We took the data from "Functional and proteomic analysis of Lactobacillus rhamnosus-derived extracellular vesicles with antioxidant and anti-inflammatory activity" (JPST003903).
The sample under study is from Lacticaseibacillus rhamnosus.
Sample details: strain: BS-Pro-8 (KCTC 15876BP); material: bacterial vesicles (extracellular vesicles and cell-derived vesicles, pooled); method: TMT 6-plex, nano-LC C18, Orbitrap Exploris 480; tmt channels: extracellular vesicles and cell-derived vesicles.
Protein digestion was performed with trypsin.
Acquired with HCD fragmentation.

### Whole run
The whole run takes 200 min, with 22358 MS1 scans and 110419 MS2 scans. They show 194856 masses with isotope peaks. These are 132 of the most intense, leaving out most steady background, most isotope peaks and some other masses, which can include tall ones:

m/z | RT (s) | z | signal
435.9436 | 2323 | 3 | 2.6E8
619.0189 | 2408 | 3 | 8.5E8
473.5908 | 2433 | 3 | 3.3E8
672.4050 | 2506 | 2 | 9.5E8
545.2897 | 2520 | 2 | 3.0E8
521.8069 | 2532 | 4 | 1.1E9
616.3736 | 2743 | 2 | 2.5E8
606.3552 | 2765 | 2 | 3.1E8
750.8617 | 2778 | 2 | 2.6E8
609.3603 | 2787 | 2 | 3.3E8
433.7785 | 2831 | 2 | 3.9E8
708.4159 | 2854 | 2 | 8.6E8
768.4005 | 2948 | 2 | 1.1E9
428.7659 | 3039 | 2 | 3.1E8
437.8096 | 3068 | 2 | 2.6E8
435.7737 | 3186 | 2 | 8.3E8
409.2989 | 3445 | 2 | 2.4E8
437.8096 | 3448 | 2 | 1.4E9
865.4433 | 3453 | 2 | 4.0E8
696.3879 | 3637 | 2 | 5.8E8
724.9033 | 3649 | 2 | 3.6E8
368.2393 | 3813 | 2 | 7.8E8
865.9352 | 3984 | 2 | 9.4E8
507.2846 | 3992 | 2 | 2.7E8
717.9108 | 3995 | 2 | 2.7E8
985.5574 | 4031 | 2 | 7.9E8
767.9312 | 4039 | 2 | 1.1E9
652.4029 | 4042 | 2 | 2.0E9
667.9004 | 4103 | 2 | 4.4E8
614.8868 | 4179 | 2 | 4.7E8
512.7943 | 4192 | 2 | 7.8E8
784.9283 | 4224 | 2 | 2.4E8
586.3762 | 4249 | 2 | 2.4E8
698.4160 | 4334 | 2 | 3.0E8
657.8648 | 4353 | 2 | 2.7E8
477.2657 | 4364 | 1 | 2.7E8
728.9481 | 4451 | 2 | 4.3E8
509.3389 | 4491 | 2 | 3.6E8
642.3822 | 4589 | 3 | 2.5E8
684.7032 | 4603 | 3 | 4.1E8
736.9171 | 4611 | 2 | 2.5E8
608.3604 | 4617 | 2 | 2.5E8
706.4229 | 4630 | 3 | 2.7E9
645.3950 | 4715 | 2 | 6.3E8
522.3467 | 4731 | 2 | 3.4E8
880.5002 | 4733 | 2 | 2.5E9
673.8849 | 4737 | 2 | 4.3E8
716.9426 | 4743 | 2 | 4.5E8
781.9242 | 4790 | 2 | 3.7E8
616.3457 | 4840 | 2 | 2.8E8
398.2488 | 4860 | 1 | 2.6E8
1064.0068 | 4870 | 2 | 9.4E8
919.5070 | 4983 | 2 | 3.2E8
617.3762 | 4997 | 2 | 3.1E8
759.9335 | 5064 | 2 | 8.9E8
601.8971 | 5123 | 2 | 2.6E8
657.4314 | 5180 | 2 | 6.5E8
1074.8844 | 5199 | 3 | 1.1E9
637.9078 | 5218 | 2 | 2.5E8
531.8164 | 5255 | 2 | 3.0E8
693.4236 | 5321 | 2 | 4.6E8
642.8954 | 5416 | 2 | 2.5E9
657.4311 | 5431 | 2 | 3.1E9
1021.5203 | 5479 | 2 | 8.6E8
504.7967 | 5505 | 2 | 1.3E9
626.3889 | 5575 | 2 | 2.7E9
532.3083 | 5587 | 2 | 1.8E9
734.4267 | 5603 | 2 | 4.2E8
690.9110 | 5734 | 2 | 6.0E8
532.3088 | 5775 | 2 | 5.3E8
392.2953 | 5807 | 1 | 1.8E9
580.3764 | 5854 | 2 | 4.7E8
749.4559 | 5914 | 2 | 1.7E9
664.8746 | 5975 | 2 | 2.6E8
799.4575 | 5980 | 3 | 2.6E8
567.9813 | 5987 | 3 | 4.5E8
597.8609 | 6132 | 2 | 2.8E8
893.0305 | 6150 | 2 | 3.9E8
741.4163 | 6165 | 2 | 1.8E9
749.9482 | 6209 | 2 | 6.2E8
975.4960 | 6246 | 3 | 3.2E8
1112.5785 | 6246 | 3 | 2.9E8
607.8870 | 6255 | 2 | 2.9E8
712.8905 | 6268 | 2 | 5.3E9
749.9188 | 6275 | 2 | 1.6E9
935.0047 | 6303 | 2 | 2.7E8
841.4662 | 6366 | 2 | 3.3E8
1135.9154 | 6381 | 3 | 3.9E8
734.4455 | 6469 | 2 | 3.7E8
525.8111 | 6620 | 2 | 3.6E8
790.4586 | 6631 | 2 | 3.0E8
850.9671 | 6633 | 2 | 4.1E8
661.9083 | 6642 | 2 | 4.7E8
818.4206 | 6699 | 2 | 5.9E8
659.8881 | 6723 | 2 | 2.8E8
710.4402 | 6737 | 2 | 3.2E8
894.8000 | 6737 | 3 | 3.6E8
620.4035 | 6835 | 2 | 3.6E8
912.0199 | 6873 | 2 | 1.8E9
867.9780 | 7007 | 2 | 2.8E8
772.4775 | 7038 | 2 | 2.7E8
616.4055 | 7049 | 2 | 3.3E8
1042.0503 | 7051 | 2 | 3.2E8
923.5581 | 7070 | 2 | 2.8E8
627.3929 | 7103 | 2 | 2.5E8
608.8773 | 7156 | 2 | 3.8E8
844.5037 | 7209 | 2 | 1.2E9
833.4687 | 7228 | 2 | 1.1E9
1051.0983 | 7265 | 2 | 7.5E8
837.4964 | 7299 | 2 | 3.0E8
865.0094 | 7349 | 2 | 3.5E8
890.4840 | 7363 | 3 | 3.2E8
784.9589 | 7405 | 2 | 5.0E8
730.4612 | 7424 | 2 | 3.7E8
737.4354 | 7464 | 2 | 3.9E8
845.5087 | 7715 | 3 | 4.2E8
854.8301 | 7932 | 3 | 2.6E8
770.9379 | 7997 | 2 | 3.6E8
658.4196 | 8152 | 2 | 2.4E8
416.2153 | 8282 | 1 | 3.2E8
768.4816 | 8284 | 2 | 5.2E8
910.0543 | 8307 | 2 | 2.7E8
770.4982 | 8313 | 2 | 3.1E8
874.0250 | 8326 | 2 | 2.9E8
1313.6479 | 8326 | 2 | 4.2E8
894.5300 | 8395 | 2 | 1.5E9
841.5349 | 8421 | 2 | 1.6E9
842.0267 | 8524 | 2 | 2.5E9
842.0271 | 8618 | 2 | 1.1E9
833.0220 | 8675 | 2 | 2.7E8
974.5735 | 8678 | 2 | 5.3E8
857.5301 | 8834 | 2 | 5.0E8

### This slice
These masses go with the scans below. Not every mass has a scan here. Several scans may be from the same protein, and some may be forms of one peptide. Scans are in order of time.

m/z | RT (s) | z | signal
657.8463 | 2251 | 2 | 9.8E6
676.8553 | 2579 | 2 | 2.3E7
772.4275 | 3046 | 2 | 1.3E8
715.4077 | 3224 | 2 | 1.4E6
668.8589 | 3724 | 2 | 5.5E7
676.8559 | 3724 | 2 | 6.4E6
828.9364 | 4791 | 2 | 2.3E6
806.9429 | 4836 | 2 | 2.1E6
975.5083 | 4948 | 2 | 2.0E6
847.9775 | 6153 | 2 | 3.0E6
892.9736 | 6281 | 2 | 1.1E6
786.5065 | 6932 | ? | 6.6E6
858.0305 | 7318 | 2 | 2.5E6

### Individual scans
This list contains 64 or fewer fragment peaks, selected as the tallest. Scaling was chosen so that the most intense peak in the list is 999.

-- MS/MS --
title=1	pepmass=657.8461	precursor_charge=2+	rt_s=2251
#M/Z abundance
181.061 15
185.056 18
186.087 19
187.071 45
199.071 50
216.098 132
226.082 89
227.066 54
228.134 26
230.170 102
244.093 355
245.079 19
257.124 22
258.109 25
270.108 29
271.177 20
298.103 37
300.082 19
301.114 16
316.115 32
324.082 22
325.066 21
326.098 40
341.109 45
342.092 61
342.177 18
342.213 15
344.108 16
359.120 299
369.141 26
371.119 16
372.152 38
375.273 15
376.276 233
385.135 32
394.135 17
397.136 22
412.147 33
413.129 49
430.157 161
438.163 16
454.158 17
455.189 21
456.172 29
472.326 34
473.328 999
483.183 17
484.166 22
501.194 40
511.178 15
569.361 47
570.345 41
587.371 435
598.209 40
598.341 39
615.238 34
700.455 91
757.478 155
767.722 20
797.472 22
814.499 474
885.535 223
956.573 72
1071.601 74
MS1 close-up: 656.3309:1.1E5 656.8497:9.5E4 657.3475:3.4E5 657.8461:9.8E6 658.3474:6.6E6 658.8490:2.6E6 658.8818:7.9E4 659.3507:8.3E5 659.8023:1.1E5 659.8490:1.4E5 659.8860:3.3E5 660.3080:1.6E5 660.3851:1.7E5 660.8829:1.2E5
Putative peptide: NEDAAGGINPK(tmt)
Estimated confidence: 99%
Other candidates: none
Annotated peaks:
186.09	internal AGG
187.07	internal DA
216.10	a2+
226.08	b2-H2O+
227.07	b2-NH3+
228.13	internal IN
230.17	cleaved tag
244.09	b2+
245.08	internal ED
257.12	internal AAGG
258.11	internal DAA
298.10	internal EDA-H2O
316.12	internal EDA
341.11	b3-H2O+
342.09	b3-NH3+
342.18	internal GGIN
359.12	b3+
376.28	y1+
412.15	b4-H2O+
413.13	b4-NH3+
430.16	b4+
473.33	y2+
483.18	b5-H2O+
484.17	b5-NH3+
501.19	b5+
569.36	y3-H2O+
570.35	y3-NH3+
587.37	y3+
598.21	b7-NH3+
615.24	b7+
700.46	y4+
757.48	y5+
797.47	y6-NH3+
814.50	y6+
885.54	y7+
956.57	y8+
1071.60	y9+

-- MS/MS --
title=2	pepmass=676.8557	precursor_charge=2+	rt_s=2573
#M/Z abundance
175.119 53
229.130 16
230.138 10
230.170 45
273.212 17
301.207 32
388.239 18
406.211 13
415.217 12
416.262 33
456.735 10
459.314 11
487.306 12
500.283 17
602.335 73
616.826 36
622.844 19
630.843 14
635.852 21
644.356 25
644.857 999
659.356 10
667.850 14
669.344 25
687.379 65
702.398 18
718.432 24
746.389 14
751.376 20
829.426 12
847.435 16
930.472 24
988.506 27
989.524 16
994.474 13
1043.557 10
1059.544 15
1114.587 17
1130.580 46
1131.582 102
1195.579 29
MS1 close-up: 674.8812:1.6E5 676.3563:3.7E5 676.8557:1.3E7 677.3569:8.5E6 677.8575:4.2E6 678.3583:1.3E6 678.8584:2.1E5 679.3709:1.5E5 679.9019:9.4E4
Putative peptide: (tmt)-ASVDGSTM(ox)IAR
Estimated confidence: 99%
Other candidates: none
Annotated peaks:
175.12	y1+
229.13	y2-NH3+
230.17	cleaved tag
273.21	a1+
301.21	b1+
388.24	b2+
459.31	a3+
487.31	b3+
602.34	b4+
644.86	parent-CH4SO++
659.36	b5+
667.85	parent-H2O++
687.38	y7-CH4SO+
746.39	b6+
751.38	y7+
829.43	b7-H2O+
847.44	b7+
930.47	b8-CH4SO+
988.51	y10-CH4SO+
994.47	b8+
1043.56	b9-CH4SO+
1114.59	b10-CH4SO+

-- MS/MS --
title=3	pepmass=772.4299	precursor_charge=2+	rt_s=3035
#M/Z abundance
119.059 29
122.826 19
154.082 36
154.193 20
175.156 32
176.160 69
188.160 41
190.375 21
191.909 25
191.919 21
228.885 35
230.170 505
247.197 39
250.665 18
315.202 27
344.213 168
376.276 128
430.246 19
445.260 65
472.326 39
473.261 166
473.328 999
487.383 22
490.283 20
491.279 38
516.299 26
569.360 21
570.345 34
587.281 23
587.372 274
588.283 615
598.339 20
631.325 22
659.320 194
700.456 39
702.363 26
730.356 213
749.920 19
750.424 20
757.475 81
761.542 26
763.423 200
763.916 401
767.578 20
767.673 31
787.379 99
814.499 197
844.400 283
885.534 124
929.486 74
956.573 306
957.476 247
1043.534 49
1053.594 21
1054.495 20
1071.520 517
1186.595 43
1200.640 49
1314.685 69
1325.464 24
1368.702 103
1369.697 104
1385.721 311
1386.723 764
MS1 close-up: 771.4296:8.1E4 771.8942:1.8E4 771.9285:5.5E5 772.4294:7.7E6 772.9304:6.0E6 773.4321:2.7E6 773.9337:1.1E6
Against scan 1, the neutral mass is about 229.17 Da heavier. Shared peaks include scan 1's y1+, y2+, y3+, y4+, y5+, y6+, y7+ and y8+. Shifted by that mass: scan 1's b3+ to 588.28, b4+ to 659.32, b5+ to 730.36, b7+ to 844.40.
Putative peptide: (tmt)-NEDAAGGINPK(tmt)
Estimated confidence: 99%
Other candidates: none
Annotated peaks:
230.17	cleaved tag
344.21	b1+
376.28	y1+
445.26	a2+
473.33	y2+
569.36	y3-H2O+
570.35	y3-NH3+
587.37	y3+
588.28	b3+
631.33	a4+
659.32	b4+
700.46	y4+
702.36	a5+
730.36	b5+
757.48	y5+
763.42	parent-H2O++
763.92	parent-NH3++
787.38	b6+
814.50	y6+
844.40	b7+
885.53	y7+
929.49	a8+
956.57	y8+
957.48	b8+
1043.53	a9+
1053.59	y9-H2O+
1054.50	b9-NH3+
1071.52	b9+
1200.64	y10+

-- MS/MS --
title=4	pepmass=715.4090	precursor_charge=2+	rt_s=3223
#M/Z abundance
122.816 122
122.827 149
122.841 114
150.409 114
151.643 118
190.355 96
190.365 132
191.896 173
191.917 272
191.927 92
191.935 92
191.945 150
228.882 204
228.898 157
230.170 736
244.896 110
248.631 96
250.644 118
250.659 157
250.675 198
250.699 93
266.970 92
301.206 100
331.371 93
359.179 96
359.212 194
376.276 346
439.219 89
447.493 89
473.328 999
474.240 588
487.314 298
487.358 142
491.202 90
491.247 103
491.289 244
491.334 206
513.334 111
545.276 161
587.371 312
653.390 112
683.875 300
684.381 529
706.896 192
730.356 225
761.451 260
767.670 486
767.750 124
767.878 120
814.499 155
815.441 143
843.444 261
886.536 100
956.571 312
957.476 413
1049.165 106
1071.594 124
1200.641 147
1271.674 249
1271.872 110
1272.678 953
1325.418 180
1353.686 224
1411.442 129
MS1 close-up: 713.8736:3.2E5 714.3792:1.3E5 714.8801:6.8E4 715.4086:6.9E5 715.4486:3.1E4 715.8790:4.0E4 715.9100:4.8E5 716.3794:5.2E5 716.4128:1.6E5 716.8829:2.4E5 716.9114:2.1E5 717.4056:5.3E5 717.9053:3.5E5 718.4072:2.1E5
Relative to scan 3, this peptide measures about 114.04 Da lighter. Recurring here: scan 3's y1+, y2+, y3+, y6+ and y8+. Moved by the same mass: scan 3's b3+ to 474.24 (b2+ here), b4+ to 545.28 (b3+ here), b7+ to 730.36 (b6+ here), b8+ to 843.44 (b7+ here), b9+ to 957.48 (b8+ here).
Putative peptide: (tmt)-EDAAGGINPK(tmt)
Estimated confidence: 99%
Other candidates: none
Annotated peaks:
230.17	cleaved tag
359.21	b1+
376.28	y1+
473.33	y2+
474.24	b2+
545.28	b3+
587.37	y3+
706.90	parent-NH3++
730.36	b6+
814.50	y6+
815.44	a7+
843.44	b7+
956.57	y8+
957.48	b8+
1071.59	y9+

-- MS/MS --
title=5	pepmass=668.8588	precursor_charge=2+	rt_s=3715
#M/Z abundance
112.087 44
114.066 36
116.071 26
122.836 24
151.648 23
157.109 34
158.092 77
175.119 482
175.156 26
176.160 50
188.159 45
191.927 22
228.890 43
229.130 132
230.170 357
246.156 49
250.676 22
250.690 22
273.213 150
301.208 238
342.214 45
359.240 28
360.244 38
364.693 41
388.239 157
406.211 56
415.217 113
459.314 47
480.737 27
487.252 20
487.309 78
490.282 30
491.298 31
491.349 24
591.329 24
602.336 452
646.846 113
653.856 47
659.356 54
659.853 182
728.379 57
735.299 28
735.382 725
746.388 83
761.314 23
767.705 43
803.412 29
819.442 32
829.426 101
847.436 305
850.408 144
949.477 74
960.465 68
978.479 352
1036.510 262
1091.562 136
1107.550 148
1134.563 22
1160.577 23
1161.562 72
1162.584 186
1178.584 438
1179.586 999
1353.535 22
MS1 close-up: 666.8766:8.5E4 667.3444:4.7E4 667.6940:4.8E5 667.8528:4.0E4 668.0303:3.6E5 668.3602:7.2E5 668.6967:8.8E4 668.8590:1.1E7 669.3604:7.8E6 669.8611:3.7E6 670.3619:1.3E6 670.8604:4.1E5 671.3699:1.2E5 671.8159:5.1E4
Relative to scan 2, this peptide measures about 15.99 Da lighter. Shared peaks include scan 2's b1+, b2+, b3+, b4+, b5+, b6+, b7+ and y1+. Shifted by that mass: that scan's b8+ to 978.48, y7+ to 735.38.
Putative peptide: (tmt)-ASVDGSTMIAR
Estimated confidence: 99%
Other candidates: none
Annotated peaks:
112.09	R-NH3 immonium
157.11	y1-H2O+
158.09	y1-NH3+
175.12	y1+
229.13	y2-NH3+
230.17	cleaved tag
246.16	y2+
273.21	a1+
301.21	b1+
342.21	y3-NH3+
359.24	y3+
360.24	a2+
388.24	b2+
459.31	a3+
487.31	b3+
490.28	y4+
591.33	y5+
602.34	b4+
659.36	b5+
659.85	parent-H2O++
728.38	b6-H2O+
735.38	y7+
746.39	b6+
819.44	a7+
829.43	b7-H2O+
847.44	b7+
850.41	y8+
949.48	y9+
960.47	b8-H2O+
978.48	b8+
1036.51	y10+
1091.56	b9+

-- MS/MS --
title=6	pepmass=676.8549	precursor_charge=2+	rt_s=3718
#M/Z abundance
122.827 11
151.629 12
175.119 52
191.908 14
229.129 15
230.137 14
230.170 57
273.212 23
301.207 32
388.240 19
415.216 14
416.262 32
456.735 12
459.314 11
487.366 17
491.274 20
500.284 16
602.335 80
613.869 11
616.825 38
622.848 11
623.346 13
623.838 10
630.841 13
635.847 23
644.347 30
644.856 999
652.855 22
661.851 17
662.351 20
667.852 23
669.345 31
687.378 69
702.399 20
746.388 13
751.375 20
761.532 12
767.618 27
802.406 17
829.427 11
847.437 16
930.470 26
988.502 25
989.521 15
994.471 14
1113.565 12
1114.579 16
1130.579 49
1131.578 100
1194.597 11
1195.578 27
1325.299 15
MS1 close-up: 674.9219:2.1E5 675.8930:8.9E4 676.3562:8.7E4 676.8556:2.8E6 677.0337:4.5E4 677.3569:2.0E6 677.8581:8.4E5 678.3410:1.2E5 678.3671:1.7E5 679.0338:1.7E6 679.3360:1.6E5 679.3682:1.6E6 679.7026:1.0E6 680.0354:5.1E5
Same precursor as scan 2, but 19 min later. The peaks in common include that scan's b1+, b2+, b4+, b6+, b7+, b8+, y1+ and y7+.
Putative peptide: (tmt)-ASVDGSTM(ox)IAR
Estimated confidence: 90%
Other candidates: none
Annotated peaks:
175.12	y1+
229.13	y2-NH3+
230.17	cleaved tag
273.21	a1+
301.21	b1+
388.24	b2+
459.31	a3+
602.34	b4+
644.86	parent-CH4SO++
667.85	parent-H2O++
687.38	y7-CH4SO+
746.39	b6+
751.38	y7+
802.41	y8-CH4SO+
829.43	b7-H2O+
847.44	b7+
930.47	b8-CH4SO+
988.50	y10-CH4SO+
994.47	b8+

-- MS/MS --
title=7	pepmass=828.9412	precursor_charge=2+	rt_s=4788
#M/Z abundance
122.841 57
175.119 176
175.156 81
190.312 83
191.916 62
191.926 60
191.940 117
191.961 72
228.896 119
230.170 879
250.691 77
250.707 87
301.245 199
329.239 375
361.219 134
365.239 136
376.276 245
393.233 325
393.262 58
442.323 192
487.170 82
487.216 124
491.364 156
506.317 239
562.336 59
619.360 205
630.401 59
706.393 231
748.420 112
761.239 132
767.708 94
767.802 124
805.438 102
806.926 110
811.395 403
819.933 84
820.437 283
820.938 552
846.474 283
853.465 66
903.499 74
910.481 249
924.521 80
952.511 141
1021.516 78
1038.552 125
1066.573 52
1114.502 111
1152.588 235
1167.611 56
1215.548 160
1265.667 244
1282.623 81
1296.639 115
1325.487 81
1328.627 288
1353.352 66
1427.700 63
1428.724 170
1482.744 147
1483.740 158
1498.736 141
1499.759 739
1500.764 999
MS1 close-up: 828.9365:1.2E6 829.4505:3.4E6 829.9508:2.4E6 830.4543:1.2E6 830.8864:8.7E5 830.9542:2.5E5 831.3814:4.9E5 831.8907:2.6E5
Putative peptide: (tmt)-VLTSTDGYTEVSR
Estimated confidence: 99%
Other candidates: none
Annotated peaks:
175.12	y1+
230.17	cleaved tag
301.25	a1+
329.24	b1+
361.22	y3+
442.32	b2+
630.40	b4+
811.40	y7+
819.93	parent-H2O++
846.47	b6+
903.50	b7+
1066.57	b8+
1114.50	y10+
1167.61	b9+
1215.55	y11+
1296.64	b10+
1328.63	y12+
1482.74	b12+
1483.74	b12+ isotope
Another precursor seems to contribute: (tmt)-YLNQGFSGGEK(tmt), charge 2, m/z 829.45; its peaks: y1+ 376.28, b2+ 506.32, y3+ 562.34, y4+ 619.36, y5+ 706.39, b4+ 748.42, b5+ 805.44, y6+ 853.47, y7+ 910.48, b6+ 952.51, y9+ 1152.59, y10+ 1265.67, b10+ 1282.62

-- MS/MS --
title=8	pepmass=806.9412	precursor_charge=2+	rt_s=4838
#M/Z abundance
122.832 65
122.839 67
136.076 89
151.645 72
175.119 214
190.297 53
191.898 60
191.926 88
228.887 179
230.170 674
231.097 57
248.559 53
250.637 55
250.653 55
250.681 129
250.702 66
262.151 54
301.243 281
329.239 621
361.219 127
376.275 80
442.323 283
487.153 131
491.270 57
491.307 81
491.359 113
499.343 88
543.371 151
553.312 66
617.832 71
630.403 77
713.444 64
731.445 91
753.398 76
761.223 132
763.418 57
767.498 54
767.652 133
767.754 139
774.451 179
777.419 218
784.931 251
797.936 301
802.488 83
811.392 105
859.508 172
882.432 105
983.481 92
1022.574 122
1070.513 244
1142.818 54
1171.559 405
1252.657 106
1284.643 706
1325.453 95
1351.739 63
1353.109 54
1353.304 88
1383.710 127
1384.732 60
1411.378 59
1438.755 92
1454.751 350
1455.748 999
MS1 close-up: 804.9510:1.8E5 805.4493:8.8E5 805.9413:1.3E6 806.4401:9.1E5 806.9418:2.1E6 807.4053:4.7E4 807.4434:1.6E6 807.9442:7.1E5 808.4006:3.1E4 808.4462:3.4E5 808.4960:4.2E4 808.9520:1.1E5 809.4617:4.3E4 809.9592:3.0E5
Putative peptide: (tmt)-VLTSTAGYTEVSR
Estimated confidence: 99%
Other candidates: none
Annotated peaks:
136.08	Y immonium
175.12	y1+
230.17	cleaved tag
231.10	internal TE
262.15	y2+
301.24	a1+
329.24	b1+
361.22	y3+
442.32	b2+
543.37	b3+
630.40	b4+
713.44	b5-H2O+
731.45	b5+
797.94	parent-H2O++
802.49	b6+
811.39	y7+
859.51	b7+
882.43	y8+
983.48	y9+
1022.57	b8+
1070.51	y10+
1171.56	y11+
1252.66	b10+
1284.64	y12+
1351.74	b11+
1438.76	b12+

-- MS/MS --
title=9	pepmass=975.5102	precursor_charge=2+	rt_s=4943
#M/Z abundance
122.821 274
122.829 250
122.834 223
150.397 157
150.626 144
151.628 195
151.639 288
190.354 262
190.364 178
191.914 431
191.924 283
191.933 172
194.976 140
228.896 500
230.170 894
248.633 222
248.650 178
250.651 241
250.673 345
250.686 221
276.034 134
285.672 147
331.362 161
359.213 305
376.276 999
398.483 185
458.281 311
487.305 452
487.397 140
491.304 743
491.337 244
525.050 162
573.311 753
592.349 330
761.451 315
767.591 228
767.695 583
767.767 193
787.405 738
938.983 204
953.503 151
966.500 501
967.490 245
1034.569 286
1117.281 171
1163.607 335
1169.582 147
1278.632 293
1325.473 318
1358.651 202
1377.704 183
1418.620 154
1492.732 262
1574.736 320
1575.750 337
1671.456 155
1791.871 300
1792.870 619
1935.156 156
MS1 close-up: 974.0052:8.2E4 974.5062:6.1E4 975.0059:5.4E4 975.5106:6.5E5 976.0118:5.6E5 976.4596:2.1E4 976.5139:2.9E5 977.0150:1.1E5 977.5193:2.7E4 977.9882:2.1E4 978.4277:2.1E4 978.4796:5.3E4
Putative peptide: (tmt)-EVDVDEGGNTLTDK(tmt)
Estimated confidence: 99%
Other candidates: none
Annotated peaks:
230.17	cleaved tag
359.21	b1+
376.28	y1+
458.28	b2+
491.30	y2+
573.31	b3+
592.35	y3+
787.41	b5+
966.50	parent-H2O++
1034.57	y8+
1163.61	y9+
1278.63	y10+
1358.65	b11+
1377.70	y11+
1492.73	y12+
1574.74	b13+
1575.75	b13+ isotope

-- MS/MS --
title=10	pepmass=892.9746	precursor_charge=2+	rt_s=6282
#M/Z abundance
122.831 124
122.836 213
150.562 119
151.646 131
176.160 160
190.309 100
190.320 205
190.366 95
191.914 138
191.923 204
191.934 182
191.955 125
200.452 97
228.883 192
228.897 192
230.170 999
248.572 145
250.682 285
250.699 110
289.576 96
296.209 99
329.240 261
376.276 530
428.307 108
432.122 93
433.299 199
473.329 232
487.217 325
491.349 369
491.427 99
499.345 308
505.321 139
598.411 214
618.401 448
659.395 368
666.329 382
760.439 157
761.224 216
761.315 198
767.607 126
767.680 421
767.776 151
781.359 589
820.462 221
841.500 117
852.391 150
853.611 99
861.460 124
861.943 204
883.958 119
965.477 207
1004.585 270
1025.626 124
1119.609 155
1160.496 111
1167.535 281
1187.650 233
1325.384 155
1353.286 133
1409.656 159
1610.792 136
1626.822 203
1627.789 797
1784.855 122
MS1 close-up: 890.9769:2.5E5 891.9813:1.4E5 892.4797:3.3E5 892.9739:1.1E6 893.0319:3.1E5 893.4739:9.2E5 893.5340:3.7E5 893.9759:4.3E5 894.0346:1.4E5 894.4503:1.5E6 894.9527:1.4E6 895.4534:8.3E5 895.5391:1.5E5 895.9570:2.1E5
Putative peptide: (tmt)-GTYDDAISDLEK(tmt)
Estimated confidence: 99%
Other candidates: none
Annotated peaks:
230.17	cleaved tag
376.28	y1+
505.32	y2+
618.40	y3+
666.33	b4+
781.36	b5+
820.46	y5+
852.39	b6+
883.96	parent-H2O++
965.48	b7+
1004.59	y7+
1119.61	y8+
1167.54	b9+
1409.66	b11+
Another precursor seems to contribute: (tmt)-VVAVGEGALTPEGK(tmt), charge 2, m/z 893.03; its peaks: b2+ 428.31, y2+ 433.30, b3+ 499.35, b4+ 598.41, y4+ 659.40, y5+ 760.44, b7+ 841.50, y10+ 1187.65

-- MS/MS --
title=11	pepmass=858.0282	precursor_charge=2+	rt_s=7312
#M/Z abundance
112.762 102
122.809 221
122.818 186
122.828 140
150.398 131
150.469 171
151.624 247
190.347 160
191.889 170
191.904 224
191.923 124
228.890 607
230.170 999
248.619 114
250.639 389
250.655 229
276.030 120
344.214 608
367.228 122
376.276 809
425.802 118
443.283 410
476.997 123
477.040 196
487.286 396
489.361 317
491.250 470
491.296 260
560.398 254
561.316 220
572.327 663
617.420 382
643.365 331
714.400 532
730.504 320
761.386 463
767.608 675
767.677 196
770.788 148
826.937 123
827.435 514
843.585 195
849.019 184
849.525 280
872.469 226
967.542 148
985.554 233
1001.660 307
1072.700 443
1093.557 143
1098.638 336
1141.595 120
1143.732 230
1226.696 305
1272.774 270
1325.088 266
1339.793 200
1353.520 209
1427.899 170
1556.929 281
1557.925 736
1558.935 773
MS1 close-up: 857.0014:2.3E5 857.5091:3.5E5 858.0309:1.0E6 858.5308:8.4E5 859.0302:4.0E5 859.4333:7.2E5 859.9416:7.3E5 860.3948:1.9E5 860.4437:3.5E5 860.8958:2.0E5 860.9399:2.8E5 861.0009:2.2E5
Putative peptide: (tmt)-NVEAAGTIIGAIK(tmt)
Estimated confidence: 99%
Other candidates: none
Annotated peaks:
230.17	cleaved tag
344.21	b1+
376.28	y1+
443.28	b2+
489.36	y2+
560.40	y3+
572.33	b3+
617.42	y4+
643.37	b4+
714.40	b5+
730.50	y5+
843.59	y6+
849.02	parent-H2O++
849.53	parent-H2O++ isotope
872.47	b7+
967.54	b8-H2O+
985.55	b8+
1001.66	y8+
1072.70	y9+
1098.64	b9+
1143.73	y10+
1226.70	b11+
1272.77	y11+

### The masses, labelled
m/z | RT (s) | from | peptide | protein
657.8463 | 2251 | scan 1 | NEDAAGGINPK(tmt) | Dipeptidase (A0A508YL08)
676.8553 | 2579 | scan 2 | (tmt)-ASVDGSTM(ox)IAR | Dipeptidase (A0A508YL08)
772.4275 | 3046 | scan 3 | (tmt)-NEDAAGGINPK(tmt) | Dipeptidase (A0A508YL08)
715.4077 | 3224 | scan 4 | (tmt)-EDAAGGINPK(tmt) | Dipeptidase (A0A508YL08)
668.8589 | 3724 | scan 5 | (tmt)-ASVDGSTMIAR | Dipeptidase (A0A508YL08)
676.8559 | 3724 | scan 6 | (tmt)-ASVDGSTM(ox)IAR | Dipeptidase (A0A508YL08)
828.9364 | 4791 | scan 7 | (tmt)-VLTSTDGYTEVSR | Peptidoglycan-binding protein LysM (A0AAX0K0S0)
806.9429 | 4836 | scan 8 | (tmt)-VLTSTAGYTEVSR | Peptidoglycan-binding protein LysM (A0AAX0K0S0)
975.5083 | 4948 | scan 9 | (tmt)-EVDVDEGGNTLTDK(tmt) | Peptidoglycan-binding protein LysM (A0AAX0K0S0)
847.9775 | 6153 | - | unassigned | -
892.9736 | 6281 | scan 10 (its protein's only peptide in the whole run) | (tmt)-GTYDDAISDLEK(tmt) | Uncharacterized protein (A0A7X2M3G9) (rests on one peptide)
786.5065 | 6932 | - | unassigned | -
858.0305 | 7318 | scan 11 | (tmt)-NVEAAGTIIGAIK(tmt) | Peptidoglycan-binding protein LysM (A0AAX0K0S0)

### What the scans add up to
- Scans 1, 2, 3, 4, 5 and 6: 3 peptides of Dipeptidase (BWR10_00190, A0A508YL08). These scans cover residues 19-40 of its 480 residues.
- Scans 7, 8, 9 and 11: 4 peptides of Peptidoglycan-binding protein LysM (BWR10_09340, A0AAX0K0S0). These scans cover residues 662-674, 780-792, 942-955 and 990-1002 of its 1200 residues.